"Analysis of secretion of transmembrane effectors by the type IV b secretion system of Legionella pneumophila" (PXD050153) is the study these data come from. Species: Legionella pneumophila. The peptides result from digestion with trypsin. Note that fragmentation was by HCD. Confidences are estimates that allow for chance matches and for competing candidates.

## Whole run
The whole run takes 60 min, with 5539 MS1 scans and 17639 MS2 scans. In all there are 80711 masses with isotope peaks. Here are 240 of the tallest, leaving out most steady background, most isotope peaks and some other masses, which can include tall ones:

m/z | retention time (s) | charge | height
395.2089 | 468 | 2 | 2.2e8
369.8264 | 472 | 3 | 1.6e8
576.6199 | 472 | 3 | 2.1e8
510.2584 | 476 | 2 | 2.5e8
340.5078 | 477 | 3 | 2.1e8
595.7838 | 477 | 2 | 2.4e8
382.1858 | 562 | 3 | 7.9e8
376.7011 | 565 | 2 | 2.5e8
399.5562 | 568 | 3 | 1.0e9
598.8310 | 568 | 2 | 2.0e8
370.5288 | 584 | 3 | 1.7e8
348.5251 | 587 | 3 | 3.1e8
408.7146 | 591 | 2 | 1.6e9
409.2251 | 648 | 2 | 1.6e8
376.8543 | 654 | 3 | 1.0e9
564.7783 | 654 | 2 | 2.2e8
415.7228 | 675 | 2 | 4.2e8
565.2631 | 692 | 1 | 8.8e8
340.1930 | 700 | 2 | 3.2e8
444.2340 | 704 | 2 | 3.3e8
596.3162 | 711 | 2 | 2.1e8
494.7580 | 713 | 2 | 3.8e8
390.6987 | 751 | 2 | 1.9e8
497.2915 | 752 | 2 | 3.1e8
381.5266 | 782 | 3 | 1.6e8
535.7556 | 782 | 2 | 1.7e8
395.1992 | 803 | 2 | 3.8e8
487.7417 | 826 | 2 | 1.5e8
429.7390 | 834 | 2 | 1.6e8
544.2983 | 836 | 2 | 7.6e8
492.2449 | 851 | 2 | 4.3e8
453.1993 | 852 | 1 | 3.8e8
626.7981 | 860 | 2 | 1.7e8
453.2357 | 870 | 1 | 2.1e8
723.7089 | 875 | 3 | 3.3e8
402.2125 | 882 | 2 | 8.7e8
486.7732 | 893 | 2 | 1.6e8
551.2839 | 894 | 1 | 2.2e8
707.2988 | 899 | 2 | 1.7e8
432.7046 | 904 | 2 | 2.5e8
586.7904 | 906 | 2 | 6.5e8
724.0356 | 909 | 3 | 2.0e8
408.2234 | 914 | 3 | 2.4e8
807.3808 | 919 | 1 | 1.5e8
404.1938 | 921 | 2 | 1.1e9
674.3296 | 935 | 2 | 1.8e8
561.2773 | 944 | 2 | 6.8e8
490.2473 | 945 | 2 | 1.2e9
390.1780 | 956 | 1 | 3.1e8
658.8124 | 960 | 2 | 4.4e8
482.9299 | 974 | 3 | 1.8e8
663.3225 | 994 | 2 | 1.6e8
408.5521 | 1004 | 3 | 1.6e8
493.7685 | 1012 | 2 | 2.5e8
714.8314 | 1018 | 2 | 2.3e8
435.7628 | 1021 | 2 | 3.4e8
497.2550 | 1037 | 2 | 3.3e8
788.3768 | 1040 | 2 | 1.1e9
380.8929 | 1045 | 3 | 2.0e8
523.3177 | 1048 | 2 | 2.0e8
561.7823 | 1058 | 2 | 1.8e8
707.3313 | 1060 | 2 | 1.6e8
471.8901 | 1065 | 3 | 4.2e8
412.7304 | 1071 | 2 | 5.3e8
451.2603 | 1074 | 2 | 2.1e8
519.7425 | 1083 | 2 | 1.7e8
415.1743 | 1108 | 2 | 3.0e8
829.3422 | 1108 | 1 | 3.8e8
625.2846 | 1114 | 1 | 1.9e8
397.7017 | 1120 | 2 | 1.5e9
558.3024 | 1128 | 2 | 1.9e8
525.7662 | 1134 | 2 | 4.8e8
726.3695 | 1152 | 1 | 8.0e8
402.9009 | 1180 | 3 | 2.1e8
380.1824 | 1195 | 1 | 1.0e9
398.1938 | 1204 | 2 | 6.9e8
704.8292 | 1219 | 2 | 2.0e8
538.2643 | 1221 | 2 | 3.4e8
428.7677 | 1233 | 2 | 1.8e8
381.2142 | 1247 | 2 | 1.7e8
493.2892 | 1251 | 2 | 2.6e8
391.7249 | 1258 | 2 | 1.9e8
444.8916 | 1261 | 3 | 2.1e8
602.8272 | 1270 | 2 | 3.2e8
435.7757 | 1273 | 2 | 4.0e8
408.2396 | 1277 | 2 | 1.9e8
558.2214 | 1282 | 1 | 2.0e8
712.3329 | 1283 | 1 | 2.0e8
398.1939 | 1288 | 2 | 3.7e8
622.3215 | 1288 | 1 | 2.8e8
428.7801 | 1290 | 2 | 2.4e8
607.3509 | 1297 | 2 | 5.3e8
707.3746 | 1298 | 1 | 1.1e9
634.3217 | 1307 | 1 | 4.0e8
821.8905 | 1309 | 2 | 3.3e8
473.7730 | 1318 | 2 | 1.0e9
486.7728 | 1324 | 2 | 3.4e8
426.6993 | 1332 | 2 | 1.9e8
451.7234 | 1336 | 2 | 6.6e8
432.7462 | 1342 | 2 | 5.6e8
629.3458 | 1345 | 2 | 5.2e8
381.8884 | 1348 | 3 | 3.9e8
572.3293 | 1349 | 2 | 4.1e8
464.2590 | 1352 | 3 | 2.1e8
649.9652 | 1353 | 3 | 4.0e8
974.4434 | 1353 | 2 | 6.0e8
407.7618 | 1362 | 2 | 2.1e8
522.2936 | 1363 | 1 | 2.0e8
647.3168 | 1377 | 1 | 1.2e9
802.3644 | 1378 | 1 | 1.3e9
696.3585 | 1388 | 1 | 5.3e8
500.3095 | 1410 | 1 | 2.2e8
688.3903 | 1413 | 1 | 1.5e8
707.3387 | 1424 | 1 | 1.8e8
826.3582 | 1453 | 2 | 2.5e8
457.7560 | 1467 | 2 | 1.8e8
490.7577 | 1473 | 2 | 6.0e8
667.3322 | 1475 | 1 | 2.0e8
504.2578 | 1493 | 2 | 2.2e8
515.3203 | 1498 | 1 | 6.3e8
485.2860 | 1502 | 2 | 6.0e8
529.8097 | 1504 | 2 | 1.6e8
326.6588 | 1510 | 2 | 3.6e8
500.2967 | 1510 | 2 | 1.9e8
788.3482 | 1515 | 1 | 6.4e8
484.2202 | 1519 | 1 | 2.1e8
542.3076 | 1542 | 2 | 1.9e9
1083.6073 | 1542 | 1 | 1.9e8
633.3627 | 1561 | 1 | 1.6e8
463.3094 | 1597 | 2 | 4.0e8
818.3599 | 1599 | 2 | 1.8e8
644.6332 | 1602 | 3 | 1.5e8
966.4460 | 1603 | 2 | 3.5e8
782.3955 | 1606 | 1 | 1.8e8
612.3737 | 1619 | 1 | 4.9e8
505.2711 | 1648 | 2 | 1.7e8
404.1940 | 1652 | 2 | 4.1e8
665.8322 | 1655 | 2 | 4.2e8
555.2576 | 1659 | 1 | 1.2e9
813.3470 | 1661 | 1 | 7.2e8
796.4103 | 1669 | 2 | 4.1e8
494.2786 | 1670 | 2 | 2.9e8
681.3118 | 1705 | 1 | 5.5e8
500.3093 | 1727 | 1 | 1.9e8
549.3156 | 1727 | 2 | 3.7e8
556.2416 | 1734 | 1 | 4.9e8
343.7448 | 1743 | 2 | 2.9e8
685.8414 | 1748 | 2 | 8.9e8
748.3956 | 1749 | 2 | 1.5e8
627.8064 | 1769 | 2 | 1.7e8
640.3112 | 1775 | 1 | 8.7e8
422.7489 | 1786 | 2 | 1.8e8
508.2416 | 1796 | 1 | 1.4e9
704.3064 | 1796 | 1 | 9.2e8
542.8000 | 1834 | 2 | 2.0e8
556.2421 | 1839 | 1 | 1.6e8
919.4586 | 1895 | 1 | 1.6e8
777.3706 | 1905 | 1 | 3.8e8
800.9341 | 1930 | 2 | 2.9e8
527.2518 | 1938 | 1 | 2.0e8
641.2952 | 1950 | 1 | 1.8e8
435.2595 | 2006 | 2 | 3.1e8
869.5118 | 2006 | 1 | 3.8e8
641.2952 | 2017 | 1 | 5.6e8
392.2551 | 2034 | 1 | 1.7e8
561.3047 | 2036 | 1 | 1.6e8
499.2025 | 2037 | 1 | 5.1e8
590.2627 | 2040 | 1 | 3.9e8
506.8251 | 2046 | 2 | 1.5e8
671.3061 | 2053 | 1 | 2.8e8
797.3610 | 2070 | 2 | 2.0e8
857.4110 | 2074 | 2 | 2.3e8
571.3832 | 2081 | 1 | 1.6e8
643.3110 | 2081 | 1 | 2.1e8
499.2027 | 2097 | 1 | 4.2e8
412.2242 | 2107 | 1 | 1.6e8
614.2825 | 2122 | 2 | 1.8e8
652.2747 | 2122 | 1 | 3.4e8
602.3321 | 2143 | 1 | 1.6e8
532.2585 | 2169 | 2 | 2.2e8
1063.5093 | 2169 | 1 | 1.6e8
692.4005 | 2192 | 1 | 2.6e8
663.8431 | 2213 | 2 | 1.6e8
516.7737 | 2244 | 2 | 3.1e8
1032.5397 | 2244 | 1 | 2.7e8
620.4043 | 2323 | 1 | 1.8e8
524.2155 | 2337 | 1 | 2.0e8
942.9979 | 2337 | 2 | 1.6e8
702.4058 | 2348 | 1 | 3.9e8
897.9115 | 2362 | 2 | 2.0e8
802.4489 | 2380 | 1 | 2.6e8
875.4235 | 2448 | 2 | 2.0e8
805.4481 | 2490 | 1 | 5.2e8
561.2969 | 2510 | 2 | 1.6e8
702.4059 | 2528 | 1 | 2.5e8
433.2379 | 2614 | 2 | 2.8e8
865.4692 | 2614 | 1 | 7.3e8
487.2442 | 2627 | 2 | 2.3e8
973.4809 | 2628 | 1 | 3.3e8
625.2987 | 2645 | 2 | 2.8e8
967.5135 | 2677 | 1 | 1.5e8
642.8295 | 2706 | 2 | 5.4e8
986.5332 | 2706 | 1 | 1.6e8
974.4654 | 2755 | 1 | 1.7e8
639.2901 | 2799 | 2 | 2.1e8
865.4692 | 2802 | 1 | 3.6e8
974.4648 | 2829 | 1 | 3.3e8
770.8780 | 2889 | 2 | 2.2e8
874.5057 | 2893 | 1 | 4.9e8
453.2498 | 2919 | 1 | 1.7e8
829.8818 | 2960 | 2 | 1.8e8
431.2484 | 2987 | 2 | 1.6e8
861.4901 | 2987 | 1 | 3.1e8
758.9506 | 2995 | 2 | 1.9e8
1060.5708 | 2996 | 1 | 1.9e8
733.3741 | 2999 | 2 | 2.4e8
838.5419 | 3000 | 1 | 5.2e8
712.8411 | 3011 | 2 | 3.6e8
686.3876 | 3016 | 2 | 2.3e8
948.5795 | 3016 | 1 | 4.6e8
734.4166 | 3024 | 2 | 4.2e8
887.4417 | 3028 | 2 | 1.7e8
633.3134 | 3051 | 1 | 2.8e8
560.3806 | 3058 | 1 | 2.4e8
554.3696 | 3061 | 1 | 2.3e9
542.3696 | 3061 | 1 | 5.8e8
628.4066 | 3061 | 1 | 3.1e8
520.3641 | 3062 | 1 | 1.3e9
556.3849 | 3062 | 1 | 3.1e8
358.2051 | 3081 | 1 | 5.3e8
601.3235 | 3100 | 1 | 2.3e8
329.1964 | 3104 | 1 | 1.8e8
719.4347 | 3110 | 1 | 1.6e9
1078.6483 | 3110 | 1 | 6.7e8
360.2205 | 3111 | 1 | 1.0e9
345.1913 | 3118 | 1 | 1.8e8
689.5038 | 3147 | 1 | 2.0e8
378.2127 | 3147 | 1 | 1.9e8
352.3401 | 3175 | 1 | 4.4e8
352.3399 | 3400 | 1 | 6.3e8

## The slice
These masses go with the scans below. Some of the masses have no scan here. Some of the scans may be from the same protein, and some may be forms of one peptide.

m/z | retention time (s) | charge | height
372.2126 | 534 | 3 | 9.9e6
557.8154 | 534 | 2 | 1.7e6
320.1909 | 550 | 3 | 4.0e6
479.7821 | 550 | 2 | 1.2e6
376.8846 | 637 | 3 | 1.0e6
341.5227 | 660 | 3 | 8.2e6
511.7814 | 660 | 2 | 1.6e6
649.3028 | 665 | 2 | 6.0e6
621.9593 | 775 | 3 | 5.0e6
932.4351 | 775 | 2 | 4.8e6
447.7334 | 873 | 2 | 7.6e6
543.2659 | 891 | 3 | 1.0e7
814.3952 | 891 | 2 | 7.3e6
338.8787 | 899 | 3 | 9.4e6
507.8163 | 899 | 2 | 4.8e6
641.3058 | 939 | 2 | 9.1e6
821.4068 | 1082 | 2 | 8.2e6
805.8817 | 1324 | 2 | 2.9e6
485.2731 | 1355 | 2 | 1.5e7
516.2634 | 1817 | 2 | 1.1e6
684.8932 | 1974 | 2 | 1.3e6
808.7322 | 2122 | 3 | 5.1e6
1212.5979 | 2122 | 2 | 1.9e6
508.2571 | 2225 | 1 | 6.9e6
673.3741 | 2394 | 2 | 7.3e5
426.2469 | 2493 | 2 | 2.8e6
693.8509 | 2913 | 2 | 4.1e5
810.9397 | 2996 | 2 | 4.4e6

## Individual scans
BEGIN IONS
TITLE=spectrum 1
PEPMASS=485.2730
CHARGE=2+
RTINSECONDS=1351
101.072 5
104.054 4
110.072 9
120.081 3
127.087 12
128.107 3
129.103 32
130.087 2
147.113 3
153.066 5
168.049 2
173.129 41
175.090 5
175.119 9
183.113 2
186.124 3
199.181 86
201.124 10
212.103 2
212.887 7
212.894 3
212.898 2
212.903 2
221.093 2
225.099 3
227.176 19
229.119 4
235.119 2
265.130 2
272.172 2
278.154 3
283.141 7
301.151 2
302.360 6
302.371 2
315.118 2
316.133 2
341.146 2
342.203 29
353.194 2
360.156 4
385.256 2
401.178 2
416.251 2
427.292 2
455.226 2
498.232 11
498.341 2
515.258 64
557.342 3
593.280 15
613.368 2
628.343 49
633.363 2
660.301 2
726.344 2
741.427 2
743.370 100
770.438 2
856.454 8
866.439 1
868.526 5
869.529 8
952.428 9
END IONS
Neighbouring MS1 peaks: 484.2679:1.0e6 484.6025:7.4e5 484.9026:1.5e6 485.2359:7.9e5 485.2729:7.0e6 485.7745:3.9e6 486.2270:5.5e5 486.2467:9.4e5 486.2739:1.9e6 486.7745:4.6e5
Best hit: LIDIPNER [99%]
Source protein: Glycosyltransferase family 4 protein (JBK99_12560, A0AAN2RQ32)
Annotation:
175.119,y1
199.181,a2
201.124,int. ID-CO
212.103,int. PN
227.176,b2
229.119,int. ID
341.146,int. PNE
342.203,b3
401.178,y3-NH3
498.232,y4-NH3
515.258,y4
628.343,y5
726.344,y6-NH3
743.370,y6
856.454,y7

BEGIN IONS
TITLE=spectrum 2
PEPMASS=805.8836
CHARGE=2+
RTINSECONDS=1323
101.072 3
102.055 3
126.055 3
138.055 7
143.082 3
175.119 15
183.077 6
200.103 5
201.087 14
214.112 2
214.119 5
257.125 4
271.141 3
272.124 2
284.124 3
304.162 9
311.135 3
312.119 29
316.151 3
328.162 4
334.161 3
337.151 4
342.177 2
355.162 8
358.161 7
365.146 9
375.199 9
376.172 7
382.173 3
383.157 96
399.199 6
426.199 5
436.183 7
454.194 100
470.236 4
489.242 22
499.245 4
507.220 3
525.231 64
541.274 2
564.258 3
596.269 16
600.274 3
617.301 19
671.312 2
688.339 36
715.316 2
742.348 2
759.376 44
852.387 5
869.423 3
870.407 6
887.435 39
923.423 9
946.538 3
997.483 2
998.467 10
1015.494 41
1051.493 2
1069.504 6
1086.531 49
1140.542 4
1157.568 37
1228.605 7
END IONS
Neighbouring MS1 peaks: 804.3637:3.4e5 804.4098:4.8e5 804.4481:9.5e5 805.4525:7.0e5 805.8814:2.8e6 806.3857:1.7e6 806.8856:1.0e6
Best hit: (pyro)-QAEAAAAQQAAQNAER [99%]
Source protein: TolA colicin import membrane protein (tolA, Q5ZV68)
Annotation:
101.072,Q immonium
102.055,E immonium
143.082,int. AA
175.119,y1
183.077,b2
200.103,int. AQ
201.087,int. AE
214.119,int. AAA
257.125,int. QQ
271.141,int. AAQ
272.124,int. AEA
284.124,a3
304.162,y2
312.119,b3
328.162,int. AQQ
342.177,int. AAAQ
355.162,a4
365.146,b4-H2O
375.199,y3
383.157,b4
399.199,int. AAQQ
426.199,a5
436.183,b5-H2O
454.194,b5
489.242,y4
499.245,y9-H2O++
507.220,b6-H2O
525.231,b6
596.269,b7
600.274,y5-NH3
617.301,y5
671.312,y6-NH3
688.339,y6
742.348,y7-NH3
759.376,y7
852.387,b9
869.423,y8-H2O
870.407,y8-NH3
887.435,y8
923.423,b10
997.483,y9-H2O
998.467,y9-NH3
1015.494,y9
1069.504,y10-NH3
1086.531,y10
1140.542,y11-NH3
1157.568,y11
1228.605,y12

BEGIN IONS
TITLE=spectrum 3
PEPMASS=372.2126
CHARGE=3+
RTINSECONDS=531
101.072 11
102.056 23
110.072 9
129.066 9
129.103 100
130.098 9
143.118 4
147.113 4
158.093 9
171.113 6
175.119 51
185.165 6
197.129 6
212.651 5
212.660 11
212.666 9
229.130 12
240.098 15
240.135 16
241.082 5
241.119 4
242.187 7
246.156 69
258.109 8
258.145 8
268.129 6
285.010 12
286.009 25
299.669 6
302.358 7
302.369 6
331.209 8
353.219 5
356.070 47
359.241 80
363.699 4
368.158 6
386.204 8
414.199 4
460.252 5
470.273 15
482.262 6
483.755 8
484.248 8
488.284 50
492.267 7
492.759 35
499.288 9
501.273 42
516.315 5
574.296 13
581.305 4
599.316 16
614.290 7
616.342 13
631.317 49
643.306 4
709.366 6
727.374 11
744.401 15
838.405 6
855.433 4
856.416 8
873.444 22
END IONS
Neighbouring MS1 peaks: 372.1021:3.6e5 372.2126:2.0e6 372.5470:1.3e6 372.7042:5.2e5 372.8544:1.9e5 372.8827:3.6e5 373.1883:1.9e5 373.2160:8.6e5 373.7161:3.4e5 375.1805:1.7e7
Best hit: IKEQQEIAR [99%]
Source protein: TolA colicin import membrane protein (tolA, Q5ZV68)
Annotation:
101.072,Q immonium
102.056,E immonium
158.093,y1-NH3
175.119,y1
229.130,y2-NH3
240.098,int. EQ-H2O
240.135,int. KE-H2O
242.187,b2
246.156,y2
258.109,int. EQ
258.145,int. KE
299.669,y5-H2O++
353.219,b3-H2O
359.241,y3
363.699,y6-H2O++
386.204,int. KEQ
470.273,y4-H2O
482.262,b4-NH3
488.284,y4
492.267,y8-H2O++
492.759,y8-NH3++
499.288,b4
501.273,y8++
599.316,y5-NH3
616.342,y5
727.374,y6-NH3
744.401,y6
855.433,y7-H2O
856.416,y7-NH3
873.444,y7

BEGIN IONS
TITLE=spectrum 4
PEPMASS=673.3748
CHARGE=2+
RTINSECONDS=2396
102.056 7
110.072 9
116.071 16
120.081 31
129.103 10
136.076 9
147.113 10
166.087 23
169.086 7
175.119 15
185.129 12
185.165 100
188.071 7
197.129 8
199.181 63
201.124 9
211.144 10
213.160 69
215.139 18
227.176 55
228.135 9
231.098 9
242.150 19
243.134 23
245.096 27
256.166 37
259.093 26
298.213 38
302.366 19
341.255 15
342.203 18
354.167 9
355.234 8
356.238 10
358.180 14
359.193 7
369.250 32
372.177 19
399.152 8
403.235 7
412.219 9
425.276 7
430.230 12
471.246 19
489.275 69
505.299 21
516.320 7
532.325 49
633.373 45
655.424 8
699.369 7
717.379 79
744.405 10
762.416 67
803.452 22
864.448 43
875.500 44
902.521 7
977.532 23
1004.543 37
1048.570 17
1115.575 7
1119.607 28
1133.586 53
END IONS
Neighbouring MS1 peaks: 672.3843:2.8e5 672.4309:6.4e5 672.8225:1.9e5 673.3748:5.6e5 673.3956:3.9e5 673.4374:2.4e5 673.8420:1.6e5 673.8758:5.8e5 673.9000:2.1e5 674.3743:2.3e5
Best hit: VLEEIETPLFR [99%]
Source protein: Putative Fis-like DNA-binding protein (fis_1, A0A0C9PC59)
Annotation:
102.056,E immonium
120.081,F immonium
175.119,y1
185.165,a2
213.160,b2
342.203,b3
354.167,int. LEE-H2O
372.177,int. LEE
471.246,b4
532.325,y4
633.373,y5
744.405,y6-H2O
762.416,y6
875.500,y7
1004.543,y8
1115.575,y9-H2O
1133.586,y9

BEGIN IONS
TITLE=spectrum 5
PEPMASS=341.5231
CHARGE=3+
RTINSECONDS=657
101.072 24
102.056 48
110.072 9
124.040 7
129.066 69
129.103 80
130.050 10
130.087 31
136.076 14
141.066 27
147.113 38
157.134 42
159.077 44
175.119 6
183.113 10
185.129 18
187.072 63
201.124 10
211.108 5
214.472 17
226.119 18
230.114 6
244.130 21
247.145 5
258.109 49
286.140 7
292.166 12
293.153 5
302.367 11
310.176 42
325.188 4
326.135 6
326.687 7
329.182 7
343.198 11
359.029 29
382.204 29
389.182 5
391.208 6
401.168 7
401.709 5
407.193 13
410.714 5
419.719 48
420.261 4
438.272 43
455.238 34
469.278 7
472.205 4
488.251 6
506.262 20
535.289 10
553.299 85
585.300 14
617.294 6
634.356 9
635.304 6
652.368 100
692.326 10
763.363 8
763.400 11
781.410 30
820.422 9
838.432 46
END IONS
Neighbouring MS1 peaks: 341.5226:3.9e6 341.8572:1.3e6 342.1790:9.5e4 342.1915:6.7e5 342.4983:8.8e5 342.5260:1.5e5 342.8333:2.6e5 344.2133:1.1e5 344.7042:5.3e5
Best hit: IAGEVDKYK [99%]
Source protein: TolA colicin import membrane protein (tolA, Q5ZV68)
Annotation:
101.072,int. AG-CO
102.056,E immonium
129.066,int. AG
129.103,y1-H2O
130.087,y1-NH3
136.076,Y immonium
147.113,y1
157.134,a2
159.077,int. GE-CO
185.129,b2
187.072,int. GE
244.130,int. DK
258.109,int. AGE
286.140,int. GEV
292.166,y2-H2O
293.153,y2-NH3
310.176,y2
326.687,y5++
343.198,int. VDK
382.204,y6-H2O++
391.208,y6++
401.168,int. GEVD
407.193,int. DKY
410.714,y7-H2O++
419.719,y7++
420.261,y3-H2O
438.272,y3
455.238,y8++
506.262,int. VDKY
535.289,y4-H2O
553.299,y4
634.356,y5-H2O
652.368,y5
763.400,y6-H2O
781.410,y6
820.422,y7-H2O
838.432,y7

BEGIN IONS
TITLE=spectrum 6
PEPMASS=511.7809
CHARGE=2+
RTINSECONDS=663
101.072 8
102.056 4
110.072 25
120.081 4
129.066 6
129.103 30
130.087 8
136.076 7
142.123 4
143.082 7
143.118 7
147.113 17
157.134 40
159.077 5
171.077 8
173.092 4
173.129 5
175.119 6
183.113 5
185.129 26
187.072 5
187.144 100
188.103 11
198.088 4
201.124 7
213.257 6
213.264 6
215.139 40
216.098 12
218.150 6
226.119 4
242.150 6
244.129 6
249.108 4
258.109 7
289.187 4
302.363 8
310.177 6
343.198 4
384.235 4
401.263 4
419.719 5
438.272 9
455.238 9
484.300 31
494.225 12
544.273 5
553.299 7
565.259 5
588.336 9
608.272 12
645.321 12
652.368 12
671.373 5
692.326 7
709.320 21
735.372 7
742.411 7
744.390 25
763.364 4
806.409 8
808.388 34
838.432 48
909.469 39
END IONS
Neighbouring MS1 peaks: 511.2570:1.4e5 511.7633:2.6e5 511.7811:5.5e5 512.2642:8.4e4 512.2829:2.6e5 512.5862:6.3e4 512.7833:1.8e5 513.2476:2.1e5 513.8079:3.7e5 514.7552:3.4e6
Same neutral mass as scan 5, at another charge and at about the same time. Shared peaks include scan 5's y1, y2, y3, y4, y5, y7, y7++ and y8++.
Best hit: IAGEVDKYK [99%]
Source protein: TolA colicin import membrane protein (tolA, Q5ZV68)
Annotation:
102.056,E immonium
129.103,y1-H2O
130.087,y1-NH3
136.076,Y immonium
147.113,y1
157.134,a2
185.129,b2
242.150,b3
258.109,int. AGE
310.177,y2
343.198,int. VDK
419.719,y7++
438.272,y3
455.238,y8++
553.299,y4
652.368,y5
838.432,y7
909.469,y8

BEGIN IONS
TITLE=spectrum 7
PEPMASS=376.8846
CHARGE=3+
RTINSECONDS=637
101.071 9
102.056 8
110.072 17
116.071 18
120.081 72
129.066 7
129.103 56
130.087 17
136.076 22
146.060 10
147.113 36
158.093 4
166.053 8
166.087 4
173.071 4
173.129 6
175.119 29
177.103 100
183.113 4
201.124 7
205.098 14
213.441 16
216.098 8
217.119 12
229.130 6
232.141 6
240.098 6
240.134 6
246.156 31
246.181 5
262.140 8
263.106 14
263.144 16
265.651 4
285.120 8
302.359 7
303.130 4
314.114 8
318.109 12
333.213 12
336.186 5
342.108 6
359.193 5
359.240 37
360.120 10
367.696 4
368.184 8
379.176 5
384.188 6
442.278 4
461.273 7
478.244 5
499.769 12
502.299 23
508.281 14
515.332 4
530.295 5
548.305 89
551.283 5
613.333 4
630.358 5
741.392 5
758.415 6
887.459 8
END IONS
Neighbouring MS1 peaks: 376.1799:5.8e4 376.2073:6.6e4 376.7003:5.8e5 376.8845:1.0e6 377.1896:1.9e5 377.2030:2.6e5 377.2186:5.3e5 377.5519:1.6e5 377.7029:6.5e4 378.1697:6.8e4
Relative to scan 3, this peptide measures about 14.02 Da heavier. The peaks in common include scan 3's y1, y2 and y3. Shifted by that mass, divided by the ion's charge: that scan's y4 to 502.299, y5 to 630.358, y6 to 758.415, y7 to 887.459, y8++ to 508.281.
Best hit: IKEQQE(me)IAR [90%]
Source protein: TolA colicin import membrane protein (tolA, Q5ZV68)
Annotation:
101.071,Q immonium
102.056,E immonium
158.093,y1-NH3
175.119,y1
229.130,y2-NH3
246.156,y2
359.240,y3
499.769,y8-NH3++
502.299,y4
508.281,y8++
613.333,y5-NH3
630.358,y5
741.392,y6-NH3
758.415,y6
887.459,y7

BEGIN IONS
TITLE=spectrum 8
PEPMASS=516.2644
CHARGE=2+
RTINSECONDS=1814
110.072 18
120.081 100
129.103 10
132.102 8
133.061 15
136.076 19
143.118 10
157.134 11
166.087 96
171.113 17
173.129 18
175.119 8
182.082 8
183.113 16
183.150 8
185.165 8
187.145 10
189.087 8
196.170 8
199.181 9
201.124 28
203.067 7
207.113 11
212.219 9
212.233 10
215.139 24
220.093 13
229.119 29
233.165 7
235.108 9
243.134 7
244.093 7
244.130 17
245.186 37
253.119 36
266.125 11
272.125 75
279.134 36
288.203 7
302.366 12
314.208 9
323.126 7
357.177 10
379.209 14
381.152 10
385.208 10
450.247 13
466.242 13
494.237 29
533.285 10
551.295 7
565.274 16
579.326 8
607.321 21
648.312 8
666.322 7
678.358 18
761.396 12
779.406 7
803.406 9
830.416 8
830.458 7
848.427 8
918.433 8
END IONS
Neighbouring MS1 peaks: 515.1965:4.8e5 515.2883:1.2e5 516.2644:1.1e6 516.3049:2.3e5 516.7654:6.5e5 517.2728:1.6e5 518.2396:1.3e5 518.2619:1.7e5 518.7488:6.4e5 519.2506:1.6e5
Best hit: LDAGHLATSF [99%]
Source protein: Pitrilysin family protein (O6C86_00385, A0AAP3HBE7)
Annotation:
110.072,H immonium
120.081,F immonium
166.087,y1
189.087,int. TS
201.124,a2
229.119,b2
235.108,y2-H2O
244.093,int. DAG
253.119,y2
266.125,int. AGH
357.177,b4
379.209,int. AGHL
381.152,int. DAGH
466.242,a5
494.237,b5
579.326,a6
607.321,b6
678.358,b7
761.396,b8-H2O
779.406,b8
803.406,y8
848.427,b9-H2O
918.433,y9

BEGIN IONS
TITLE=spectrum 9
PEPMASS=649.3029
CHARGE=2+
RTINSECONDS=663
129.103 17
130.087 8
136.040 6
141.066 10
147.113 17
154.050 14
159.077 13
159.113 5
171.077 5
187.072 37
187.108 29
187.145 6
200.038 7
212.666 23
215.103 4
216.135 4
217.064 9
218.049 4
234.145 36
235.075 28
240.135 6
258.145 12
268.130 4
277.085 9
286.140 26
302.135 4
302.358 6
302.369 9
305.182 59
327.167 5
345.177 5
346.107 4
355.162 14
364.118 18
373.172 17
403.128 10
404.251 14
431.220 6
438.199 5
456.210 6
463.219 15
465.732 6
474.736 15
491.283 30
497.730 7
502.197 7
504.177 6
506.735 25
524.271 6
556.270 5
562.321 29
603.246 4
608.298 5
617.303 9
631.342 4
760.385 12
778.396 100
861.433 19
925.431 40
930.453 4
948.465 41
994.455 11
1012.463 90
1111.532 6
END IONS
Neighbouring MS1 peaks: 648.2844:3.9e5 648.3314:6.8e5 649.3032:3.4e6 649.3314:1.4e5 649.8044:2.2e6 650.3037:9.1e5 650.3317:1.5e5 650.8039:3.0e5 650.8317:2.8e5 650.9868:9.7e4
Best hit: ADVSM(ox)ESASVASK [99%]
Source protein: Patatin-like phospholipase family protein (JBK99_13015, A0AAN5TBG9)
Annotation:
129.103,y1-H2O
130.087,y1-NH3
147.113,y1
159.077,a2
159.113,int. VS-CO
187.072,b2
187.108,int. VS
215.103,int. DV
216.135,y2-H2O
217.064,int. SM(ox)-H2O
234.145,y2
235.075,int. SM(ox)
258.145,a3
268.130,b3-H2O
277.085,int. M(ox)E
286.140,b3
302.135,int. DVS
305.182,y3
345.177,a4
346.107,int. SM(ox)E-H2O
355.162,b4-H2O
364.118,int. SM(ox)E
373.172,b4
404.251,y4
431.220,y9-CH4SO++
456.210,b5-CH4SO
463.219,y9++
474.736,y10-CH4SO++
491.283,y5
497.730,y10-H2O++
502.197,b5-H2O
506.735,y10++
524.271,y11-CH4SO++
556.270,y11++
562.321,y6
617.303,precursor-CH4SO++
631.342,y7-H2O
760.385,y8-H2O
778.396,y8
861.433,y9-CH4SO
925.431,y9
948.465,y10-CH4SO
994.455,y10-H2O
1012.463,y10
1111.532,y11

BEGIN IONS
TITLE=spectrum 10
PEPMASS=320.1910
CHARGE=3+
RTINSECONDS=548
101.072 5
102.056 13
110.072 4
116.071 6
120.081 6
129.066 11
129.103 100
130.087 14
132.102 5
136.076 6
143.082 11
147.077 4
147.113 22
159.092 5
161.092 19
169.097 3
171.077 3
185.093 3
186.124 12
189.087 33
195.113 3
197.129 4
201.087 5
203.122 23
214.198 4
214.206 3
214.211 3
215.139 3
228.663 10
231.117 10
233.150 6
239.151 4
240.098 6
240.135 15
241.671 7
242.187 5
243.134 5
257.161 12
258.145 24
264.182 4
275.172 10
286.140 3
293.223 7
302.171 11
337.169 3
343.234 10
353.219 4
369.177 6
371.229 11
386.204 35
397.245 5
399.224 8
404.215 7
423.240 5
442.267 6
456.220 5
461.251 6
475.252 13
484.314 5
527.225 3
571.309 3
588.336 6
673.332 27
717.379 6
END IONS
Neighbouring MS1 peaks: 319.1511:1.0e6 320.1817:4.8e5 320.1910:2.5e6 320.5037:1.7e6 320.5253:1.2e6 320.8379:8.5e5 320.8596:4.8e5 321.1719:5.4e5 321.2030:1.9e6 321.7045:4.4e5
Best hit: LKELAEQK [99%]
Source protein: TolA colicin import membrane protein (tolA, Q5ZV68)
Annotation:
101.072,Q immonium
102.056,E immonium
129.103,y1-H2O
130.087,y1-NH3
147.113,y1
242.187,b2
257.161,y2-H2O
258.145,y2-NH3
275.172,y2
343.234,a3
353.219,b3-H2O
371.229,b3
386.204,y3-H2O
404.215,y3
423.240,y7++
442.267,int. KELA
475.252,y4
484.314,b4
571.309,y5-NH3
588.336,y5
717.379,y6

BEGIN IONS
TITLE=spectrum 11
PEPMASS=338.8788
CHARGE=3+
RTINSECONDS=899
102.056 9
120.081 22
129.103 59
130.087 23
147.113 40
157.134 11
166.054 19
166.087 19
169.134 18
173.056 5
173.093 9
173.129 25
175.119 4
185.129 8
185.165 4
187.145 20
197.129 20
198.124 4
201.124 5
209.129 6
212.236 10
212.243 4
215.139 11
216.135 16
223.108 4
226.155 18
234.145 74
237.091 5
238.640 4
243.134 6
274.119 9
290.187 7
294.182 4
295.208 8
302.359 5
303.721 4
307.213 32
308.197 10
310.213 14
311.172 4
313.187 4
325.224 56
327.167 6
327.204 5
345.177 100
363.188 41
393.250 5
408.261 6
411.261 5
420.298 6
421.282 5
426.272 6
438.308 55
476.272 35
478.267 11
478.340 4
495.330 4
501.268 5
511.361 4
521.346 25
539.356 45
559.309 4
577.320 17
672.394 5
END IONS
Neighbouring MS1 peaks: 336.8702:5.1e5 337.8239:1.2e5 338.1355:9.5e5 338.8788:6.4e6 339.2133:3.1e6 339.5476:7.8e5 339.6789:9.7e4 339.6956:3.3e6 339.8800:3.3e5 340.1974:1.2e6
Best hit: KPVLTIESK [99%]
Source protein: TolA colicin import membrane protein (tolA, Q5ZV68)
Annotation:
102.056,E immonium
129.103,y1-H2O
130.087,y1-NH3
147.113,y1
169.134,int. PV-CO
173.093,y3-H2O++
187.145,int. LT-CO
197.129,int. PV
209.129,b2-NH3
215.139,int. LT
216.135,y2-H2O
226.155,b2
234.145,y2
238.640,y4++
243.134,int. IE
307.213,b3-H2O
308.197,b3-NH3
310.213,int. PVL
325.224,b3
345.177,y3-H2O
363.188,y3
411.261,int. PVLT
420.298,b4-H2O
421.282,b4-NH3
438.308,b4
476.272,y4
511.361,a5
521.346,b5-H2O
539.356,b5
559.309,y5-H2O
577.320,y5
672.394,y6-H2O

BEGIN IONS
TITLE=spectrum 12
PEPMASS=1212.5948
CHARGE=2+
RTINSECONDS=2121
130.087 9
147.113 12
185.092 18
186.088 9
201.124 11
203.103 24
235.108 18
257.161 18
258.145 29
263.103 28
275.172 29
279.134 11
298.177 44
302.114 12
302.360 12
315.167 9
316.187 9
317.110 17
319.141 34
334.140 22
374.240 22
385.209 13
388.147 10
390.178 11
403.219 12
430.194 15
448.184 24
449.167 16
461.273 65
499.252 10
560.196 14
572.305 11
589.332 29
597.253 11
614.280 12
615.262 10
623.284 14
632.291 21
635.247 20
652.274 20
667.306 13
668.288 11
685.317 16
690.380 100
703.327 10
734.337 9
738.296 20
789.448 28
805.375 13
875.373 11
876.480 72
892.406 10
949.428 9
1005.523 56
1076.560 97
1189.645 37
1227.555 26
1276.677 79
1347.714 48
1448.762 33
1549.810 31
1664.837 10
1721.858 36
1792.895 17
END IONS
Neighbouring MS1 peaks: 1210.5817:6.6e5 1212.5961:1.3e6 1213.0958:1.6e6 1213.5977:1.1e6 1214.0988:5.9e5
Best hit: TTISNDAGDTTASLAESVTQSVQK [99%]
Source protein: Putative Fis-like DNA-binding protein (fis_1, A0A0C9PC59)
Annotation:
130.087,y1-NH3
147.113,y1
185.092,b2-H2O
201.124,int. IS
203.103,b2
257.161,y2-H2O
258.145,y2-NH3
275.172,y2
298.177,b3-H2O
315.167,int. ISN
316.187,b3
317.110,int. SND
374.240,y3
385.209,b4-H2O
388.147,int. SNDA
403.219,b4
430.194,int. ISND
461.273,y4
499.252,b5-H2O
572.305,y5-NH3
589.332,y5
614.280,b6-H2O
615.262,b6-NH3
632.291,b6
685.317,b7-H2O
690.380,y6
703.327,b7
789.448,y7
875.373,b9
876.480,y8
1005.523,y9
1076.560,y10
1189.645,y11
1276.677,y12
1347.714,y13
1448.762,y14
1549.810,y15
1664.837,y16
1721.858,y17
1792.895,y18

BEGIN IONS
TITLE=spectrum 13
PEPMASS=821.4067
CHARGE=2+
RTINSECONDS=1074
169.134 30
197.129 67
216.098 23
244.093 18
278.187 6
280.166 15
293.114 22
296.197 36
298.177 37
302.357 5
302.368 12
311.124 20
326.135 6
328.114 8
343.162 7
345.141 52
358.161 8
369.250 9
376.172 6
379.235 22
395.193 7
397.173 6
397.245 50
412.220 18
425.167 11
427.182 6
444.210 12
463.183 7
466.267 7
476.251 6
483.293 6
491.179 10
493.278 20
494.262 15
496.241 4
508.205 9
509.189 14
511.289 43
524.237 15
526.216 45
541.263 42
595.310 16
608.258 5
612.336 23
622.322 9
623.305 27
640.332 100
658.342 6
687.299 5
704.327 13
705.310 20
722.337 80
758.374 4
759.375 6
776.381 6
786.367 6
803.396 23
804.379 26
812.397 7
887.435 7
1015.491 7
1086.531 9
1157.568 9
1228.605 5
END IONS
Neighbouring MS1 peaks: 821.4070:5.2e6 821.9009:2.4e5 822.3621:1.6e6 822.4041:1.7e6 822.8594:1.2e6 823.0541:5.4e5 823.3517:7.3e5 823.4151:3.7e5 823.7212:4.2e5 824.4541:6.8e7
Best hit: QAE(me)AAAAQQAAQNAER [40%]
Source protein: TolA colicin import membrane protein (tolA, Q5ZV68), if the peptide is right
Annotation:
326.135,b3-NH3
343.162,b3
397.173,b4-NH3
759.375,y7
812.397,precursor-H2O++
887.435,y8
1015.491,y9
1086.531,y10
1157.568,y11
1228.605,y12

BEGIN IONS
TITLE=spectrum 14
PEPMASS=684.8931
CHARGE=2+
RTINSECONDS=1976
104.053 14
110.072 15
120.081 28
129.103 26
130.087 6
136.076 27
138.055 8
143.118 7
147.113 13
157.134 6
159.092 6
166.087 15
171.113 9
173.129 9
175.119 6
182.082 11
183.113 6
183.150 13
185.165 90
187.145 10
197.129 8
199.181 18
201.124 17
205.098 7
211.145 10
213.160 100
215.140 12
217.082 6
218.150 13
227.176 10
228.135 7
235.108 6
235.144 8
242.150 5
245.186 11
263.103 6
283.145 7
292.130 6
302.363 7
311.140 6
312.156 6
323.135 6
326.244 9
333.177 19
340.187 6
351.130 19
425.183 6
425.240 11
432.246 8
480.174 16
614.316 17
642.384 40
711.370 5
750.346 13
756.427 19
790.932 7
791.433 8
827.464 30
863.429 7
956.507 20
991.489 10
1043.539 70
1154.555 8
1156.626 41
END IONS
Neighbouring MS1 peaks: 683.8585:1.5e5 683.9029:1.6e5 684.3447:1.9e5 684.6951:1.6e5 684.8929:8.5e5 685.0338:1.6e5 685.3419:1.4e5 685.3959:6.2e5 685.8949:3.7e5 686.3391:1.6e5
Best hit: VLLSEANPLVDAK [99%]
Source protein: Sulfate permease (sulP, A0AAQ2I661)
Annotation:
129.103,y1-H2O
130.087,y1-NH3
147.113,y1
183.150,int. PL-CO
185.165,a2
199.181,int. LL-CO
201.124,y2-NH3
211.145,int. PL
213.160,b2
217.082,int. SE
218.150,y2
227.176,int. LL
326.244,b3
333.177,y3
425.240,int. PLVD
432.246,y4
642.384,y6
756.427,y7
827.464,y8
956.507,y9
1043.539,y10
1156.626,y11

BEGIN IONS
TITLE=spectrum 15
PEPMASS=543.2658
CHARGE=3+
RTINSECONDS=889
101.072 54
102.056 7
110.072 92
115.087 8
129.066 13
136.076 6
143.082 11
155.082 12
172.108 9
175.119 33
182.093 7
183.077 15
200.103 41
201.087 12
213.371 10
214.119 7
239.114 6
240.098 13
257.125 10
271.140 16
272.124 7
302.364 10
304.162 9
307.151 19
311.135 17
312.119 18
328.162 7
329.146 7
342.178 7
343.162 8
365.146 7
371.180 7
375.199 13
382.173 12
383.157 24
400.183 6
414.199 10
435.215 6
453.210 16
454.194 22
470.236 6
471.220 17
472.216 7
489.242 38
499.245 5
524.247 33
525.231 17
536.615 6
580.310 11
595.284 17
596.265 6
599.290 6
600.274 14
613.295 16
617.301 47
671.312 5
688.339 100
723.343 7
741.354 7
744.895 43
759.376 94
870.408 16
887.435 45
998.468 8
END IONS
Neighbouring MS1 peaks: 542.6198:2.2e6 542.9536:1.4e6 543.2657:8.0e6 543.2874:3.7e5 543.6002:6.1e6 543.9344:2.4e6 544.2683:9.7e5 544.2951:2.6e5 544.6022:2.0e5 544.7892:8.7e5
Relative to scan 2, the neutral mass is about 17.02 Da heavier. The peaks in common include that scan's y1, y2, y3, y4, y5, y6, y7 and y8. Moved by the same mass: scan 2's b2 to 200.103, b3 to 329.146, b4 to 400.183, b5 to 471.220, b7 to 613.295.
Best hit: QAEAAAAQQAAQNAER [99%]
Source protein: TolA colicin import membrane protein (tolA, Q5ZV68)
Annotation:
101.072,a1
102.056,E immonium
115.087,int. AA-CO
143.082,int. AA
172.108,a2
175.119,y1
182.093,b2-H2O
183.077,b2-NH3
200.103,b2
201.087,int. AE
214.119,int. AAA
257.125,int. QQ
271.140,int. AAQ
272.124,int. AEA
304.162,y2
311.135,b3-H2O
312.119,b3-NH3
328.162,int. AQQ
329.146,b3
342.178,int. AAAQ
343.162,int. AEAA
375.199,y3
382.173,b4-H2O
383.157,b4-NH3
400.183,b4
435.215,y8-H2O++
453.210,b5-H2O
454.194,b5-NH3
471.220,b5
472.216,y4-NH3
489.242,y4
499.245,y9-H2O++
524.247,b6-H2O
525.231,b6-NH3
595.284,b7-H2O
596.265,b7-NH3
599.290,y5-H2O
600.274,y5-NH3
613.295,b7
617.301,y5
671.312,y6-NH3
688.339,y6
723.343,b8-H2O
741.354,b8
759.376,y7
870.408,y8-NH3
887.435,y8
998.468,y9-NH3

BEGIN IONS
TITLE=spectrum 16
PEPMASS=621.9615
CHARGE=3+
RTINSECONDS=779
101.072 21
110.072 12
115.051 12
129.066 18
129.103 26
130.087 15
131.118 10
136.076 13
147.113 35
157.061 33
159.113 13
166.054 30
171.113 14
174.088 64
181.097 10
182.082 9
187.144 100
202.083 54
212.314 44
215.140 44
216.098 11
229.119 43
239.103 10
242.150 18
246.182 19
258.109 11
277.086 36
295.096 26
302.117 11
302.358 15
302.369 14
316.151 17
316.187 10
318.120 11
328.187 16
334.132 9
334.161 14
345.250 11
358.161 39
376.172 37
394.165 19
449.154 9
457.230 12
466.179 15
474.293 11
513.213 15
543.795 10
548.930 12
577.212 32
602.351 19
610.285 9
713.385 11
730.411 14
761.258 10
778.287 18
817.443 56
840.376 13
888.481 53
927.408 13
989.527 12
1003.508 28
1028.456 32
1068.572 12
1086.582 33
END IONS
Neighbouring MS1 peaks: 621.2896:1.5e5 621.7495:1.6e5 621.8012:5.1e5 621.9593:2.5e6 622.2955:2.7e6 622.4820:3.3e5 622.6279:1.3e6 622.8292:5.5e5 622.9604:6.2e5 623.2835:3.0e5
Best hit: NSPGM(ox)M(ox)QPTASQQEVVK [95%]
Source protein: TolA colicin import membrane protein (tolA, Q5ZV68)
Annotation:
101.072,Q immonium
129.103,y1-H2O
130.087,y1-NH3
147.113,y1
174.088,a2
202.083,b2
246.182,y2
302.117,int. PGM(ox)
328.187,int. EVV
345.250,y3
449.154,int. PGM(ox)M(ox)
474.293,y4
543.795,y10++
577.212,int. PGM(ox)M(ox)Q
602.351,y5
713.385,y6-NH3
730.411,y6
761.258,b7-NH3
778.287,b7
817.443,y7
888.481,y8
989.527,y9
1068.572,y10-H2O
1086.582,y10

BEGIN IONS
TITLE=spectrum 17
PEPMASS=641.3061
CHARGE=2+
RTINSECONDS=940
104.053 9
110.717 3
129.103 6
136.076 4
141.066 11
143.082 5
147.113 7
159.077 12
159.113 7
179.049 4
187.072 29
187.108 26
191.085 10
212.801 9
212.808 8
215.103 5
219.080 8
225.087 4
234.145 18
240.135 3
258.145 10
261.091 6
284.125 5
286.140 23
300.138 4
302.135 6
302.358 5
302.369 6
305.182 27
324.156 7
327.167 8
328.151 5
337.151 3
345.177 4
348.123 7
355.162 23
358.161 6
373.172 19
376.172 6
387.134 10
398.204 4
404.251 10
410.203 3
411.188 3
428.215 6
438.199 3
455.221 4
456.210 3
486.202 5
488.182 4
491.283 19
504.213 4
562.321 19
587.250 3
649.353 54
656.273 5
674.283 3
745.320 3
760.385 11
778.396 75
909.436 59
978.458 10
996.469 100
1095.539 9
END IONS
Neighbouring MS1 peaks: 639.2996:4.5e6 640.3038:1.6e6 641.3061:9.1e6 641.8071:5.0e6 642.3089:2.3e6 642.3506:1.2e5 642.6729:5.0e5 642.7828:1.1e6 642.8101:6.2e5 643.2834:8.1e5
Compared with scan 9, this peptide measures about 15.99 Da lighter. The peaks in common include scan 9's b4, y1, y2, y3, y4, y5, y6 and y8. Moved by the same mass, divided by the ion's charge: that scan's y9 to 909.436, y9++ to 455.221, y10 to 996.469, y11 to 1095.539.
Best hit: ADVSMESASVASK [99%]
Source protein: Patatin-like phospholipase family protein (JBK99_13015, A0AAN5TBG9)
Annotation:
104.053,M immonium
129.103,y1-H2O
147.113,y1
159.077,a2
159.113,int. VS-CO
187.072,b2
187.108,int. VS
191.085,int. SM-CO
215.103,int. DV
219.080,int. SM
234.145,y2
258.145,a3
261.091,int. ME
284.125,int. DVS-H2O
286.140,b3
302.135,int. DVS
305.182,y3
345.177,a4
348.123,int. SME
355.162,b4-H2O
373.172,b4
404.251,y4
455.221,y9++
486.202,b5-H2O
491.283,y5
504.213,b5
562.321,y6
649.353,y7
760.385,y8-H2O
778.396,y8
909.436,y9
978.458,y10-H2O
996.469,y10
1095.539,y11

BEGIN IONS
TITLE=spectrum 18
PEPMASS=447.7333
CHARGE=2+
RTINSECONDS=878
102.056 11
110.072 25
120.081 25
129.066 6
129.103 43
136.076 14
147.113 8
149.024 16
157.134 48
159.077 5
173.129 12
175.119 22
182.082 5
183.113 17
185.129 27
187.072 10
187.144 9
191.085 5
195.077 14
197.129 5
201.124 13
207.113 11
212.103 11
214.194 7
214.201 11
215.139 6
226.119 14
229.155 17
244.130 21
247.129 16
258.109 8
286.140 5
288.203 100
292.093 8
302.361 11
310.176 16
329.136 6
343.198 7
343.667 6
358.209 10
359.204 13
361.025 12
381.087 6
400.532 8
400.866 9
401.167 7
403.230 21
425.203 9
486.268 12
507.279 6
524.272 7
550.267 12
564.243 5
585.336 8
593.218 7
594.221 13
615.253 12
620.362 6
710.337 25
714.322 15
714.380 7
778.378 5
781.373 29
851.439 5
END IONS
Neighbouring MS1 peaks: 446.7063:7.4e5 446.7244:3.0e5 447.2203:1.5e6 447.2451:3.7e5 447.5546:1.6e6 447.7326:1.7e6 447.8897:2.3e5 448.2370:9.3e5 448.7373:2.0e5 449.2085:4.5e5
Against scan 6, the neutral mass is about 128.10 Da lighter. The peaks in common include that scan's b2. Moved by the same mass: that scan's y2 to 182.082 (y1 here), y3 to 310.176 (y2 here), y4 to 425.203 (y3 here), y5 to 524.272 (y4 here), y7 to 710.337 (y6 here).
Best hit: IAGEVDKY [99%]
Source protein: TolA colicin import membrane protein (tolA, Q5ZV68)
Annotation:
102.056,E immonium
136.076,Y immonium
157.134,a2
182.082,y1
185.129,b2
258.109,int. AGE
286.140,int. GEV
310.176,y2
343.198,int. VDK
401.167,int. GEVD
425.203,y3
524.272,y4
710.337,y6
781.373,y7

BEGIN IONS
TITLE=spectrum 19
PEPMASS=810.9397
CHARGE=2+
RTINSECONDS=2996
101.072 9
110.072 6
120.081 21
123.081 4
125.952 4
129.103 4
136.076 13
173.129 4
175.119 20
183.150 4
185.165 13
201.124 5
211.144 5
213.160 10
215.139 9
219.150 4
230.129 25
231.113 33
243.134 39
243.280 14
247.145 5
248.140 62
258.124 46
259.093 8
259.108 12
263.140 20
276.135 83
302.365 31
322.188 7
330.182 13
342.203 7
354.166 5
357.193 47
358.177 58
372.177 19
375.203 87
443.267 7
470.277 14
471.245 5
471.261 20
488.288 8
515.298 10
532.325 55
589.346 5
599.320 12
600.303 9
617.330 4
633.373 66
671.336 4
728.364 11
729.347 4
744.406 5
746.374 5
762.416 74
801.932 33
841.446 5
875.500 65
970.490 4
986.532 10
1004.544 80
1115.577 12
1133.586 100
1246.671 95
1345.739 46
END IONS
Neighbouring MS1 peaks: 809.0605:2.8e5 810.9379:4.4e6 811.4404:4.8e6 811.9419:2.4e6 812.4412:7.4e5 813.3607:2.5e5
Relative to scan 4, this peptide measures about 275.13 Da heavier. Shared peaks include that scan's y1, y4, y5, y6, y7, y8 and y9. Moved by the same mass: scan 4's b2 to 488.288 (b4 here), b3 to 617.330 (b5 here), b4 to 746.374 (b6 here).
Best hit: QFVLEEIETPLFR [99%]
Source protein: Putative Fis-like DNA-binding protein (fis_1, A0A0C9PC59)
Annotation:
101.072,a1
120.081,F immonium
175.119,y1
183.150,int. PL-CO
185.165,int. VL-CO
211.144,int. PL
213.160,int. VL
215.139,int. LE-CO
219.150,int. FV-CO
243.134,int. LE
247.145,int. FV
248.140,a2
258.124,b2-H2O
259.093,int. EE
259.108,b2-NH3
276.135,b2
322.188,y2
342.203,int. VLE
354.166,int. LEE-H2O
357.193,b3-H2O
358.177,b3-NH3
372.177,int. LEE
375.203,b3
470.277,b4-H2O
471.245,int. VLEE
471.261,b4-NH3
488.288,b4
515.298,y4-NH3
532.325,y4
599.320,b5-H2O
600.303,b5-NH3
617.330,b5
633.373,y5
728.364,b6-H2O
729.347,b6-NH3
744.406,y6-H2O
746.374,b6
762.416,y6
801.932,precursor-H2O++
841.446,b7-H2O
875.500,y7
970.490,b8-H2O
986.532,y8-H2O
1004.544,y8
1115.577,y9-H2O
1133.586,y9
1246.671,y10
1345.739,y11

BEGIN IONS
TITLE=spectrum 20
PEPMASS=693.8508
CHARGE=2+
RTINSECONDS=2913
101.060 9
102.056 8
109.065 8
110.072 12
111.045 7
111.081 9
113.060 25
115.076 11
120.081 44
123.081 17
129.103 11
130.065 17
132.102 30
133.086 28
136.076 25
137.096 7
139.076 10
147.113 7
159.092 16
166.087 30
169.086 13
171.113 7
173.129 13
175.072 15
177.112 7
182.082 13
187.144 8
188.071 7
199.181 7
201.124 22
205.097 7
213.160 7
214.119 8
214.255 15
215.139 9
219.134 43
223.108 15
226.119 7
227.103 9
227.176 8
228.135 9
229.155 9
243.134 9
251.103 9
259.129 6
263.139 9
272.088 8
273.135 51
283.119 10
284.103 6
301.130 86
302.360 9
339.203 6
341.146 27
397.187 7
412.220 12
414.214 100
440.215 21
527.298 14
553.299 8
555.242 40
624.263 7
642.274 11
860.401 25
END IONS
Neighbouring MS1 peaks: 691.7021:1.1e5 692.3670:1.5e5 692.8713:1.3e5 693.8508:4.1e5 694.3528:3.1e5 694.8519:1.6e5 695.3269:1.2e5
Best hit: NWILPENVDSSL [80%]
Source protein: TolA colicin import membrane protein (tolA, Q5ZV68), if the peptide is right
Annotation:
102.056,E immonium
132.102,y1
159.092,W immonium
201.124,y2-H2O
219.134,y2
273.135,a2
283.119,b2-H2O
284.103,b2-NH3
301.130,b2
341.146,int. PEN
397.187,b3-NH3
414.214,b3
440.215,int. PENV
527.298,b4
555.242,int. PENVD
642.274,int. PENVDS
860.401,y8

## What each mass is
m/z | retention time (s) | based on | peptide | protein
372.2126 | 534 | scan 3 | IKEQQEIAR | tolA
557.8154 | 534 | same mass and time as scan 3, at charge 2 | IKEQQEIAR | tolA
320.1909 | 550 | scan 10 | LKELAEQK | tolA
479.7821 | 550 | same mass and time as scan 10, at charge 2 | LKELAEQK | tolA
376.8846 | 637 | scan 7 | IKEQQE(me)IAR | tolA
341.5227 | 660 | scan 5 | IAGEVDKYK | tolA
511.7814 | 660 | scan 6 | IAGEVDKYK | tolA
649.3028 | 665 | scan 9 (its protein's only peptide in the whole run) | ADVSM(ox)ESASVASK | Patatin-like phospholipase family protein (A0AAN5TBG9) (rests on one peptide)
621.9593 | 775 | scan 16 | NSPGM(ox)M(ox)QPTASQQEVVK | tolA
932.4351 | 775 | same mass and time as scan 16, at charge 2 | NSPGM(ox)M(ox)QPTASQQEVVK | tolA
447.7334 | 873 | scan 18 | IAGEVDKY | tolA
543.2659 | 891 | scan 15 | QAEAAAAQQAAQNAER | tolA
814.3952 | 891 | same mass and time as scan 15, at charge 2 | QAEAAAAQQAAQNAER | tolA
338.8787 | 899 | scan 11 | KPVLTIESK | tolA
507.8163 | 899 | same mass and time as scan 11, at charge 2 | KPVLTIESK | tolA
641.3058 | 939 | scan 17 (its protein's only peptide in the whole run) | ADVSMESASVASK | Patatin-like phospholipase family protein (A0AAN5TBG9) (rests on one peptide)
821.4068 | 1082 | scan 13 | QAE(me)AAAAQQAAQNAER (only a guess) | tolA, if the peptide is right
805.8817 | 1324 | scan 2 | (pyro)-QAEAAAAQQAAQNAER | tolA
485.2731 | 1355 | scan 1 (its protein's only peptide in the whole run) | LIDIPNER | Glycosyltransferase family 4 protein (A0AAN2RQ32) (rests on one peptide)
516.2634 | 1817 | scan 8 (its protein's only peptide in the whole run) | LDAGHLATSF | Pitrilysin family protein (A0AAP3HBE7) (rests on one peptide)
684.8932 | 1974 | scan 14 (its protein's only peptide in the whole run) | VLLSEANPLVDAK | sulP (rests on one peptide)
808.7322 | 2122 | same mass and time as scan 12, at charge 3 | TTISNDAGDTTASLAESVTQSVQK | Putative Fis-like DNA-binding protein (A0A0C9PC59)
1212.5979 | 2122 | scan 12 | TTISNDAGDTTASLAESVTQSVQK | Putative Fis-like DNA-binding protein (A0A0C9PC59)
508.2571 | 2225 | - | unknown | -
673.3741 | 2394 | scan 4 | VLEEIETPLFR | Putative Fis-like DNA-binding protein (A0A0C9PC59)
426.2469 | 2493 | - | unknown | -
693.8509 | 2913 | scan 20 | NWILPENVDSSL (uncertain) | tolA, if the peptide is right
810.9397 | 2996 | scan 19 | QFVLEEIETPLFR | Putative Fis-like DNA-binding protein (A0A0C9PC59)

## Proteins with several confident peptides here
- Scans 2, 3, 5, 6, 7, 10, 11, 15, 16 and 18: 7 peptides of TolA colicin import membrane protein (tolA, Q5ZV68). These scans cover residues 33-58, 104-112, 135-142, 216-231 and 235-243 of its 332 residues. Scans 13 and 20 may belong here too.
- Scans 4, 12 and 19: 3 peptides of Putative Fis-like DNA-binding protein (fis_1, A0A0C9PC59). These scans cover residues 2-25 and 40-52 of its 93 residues.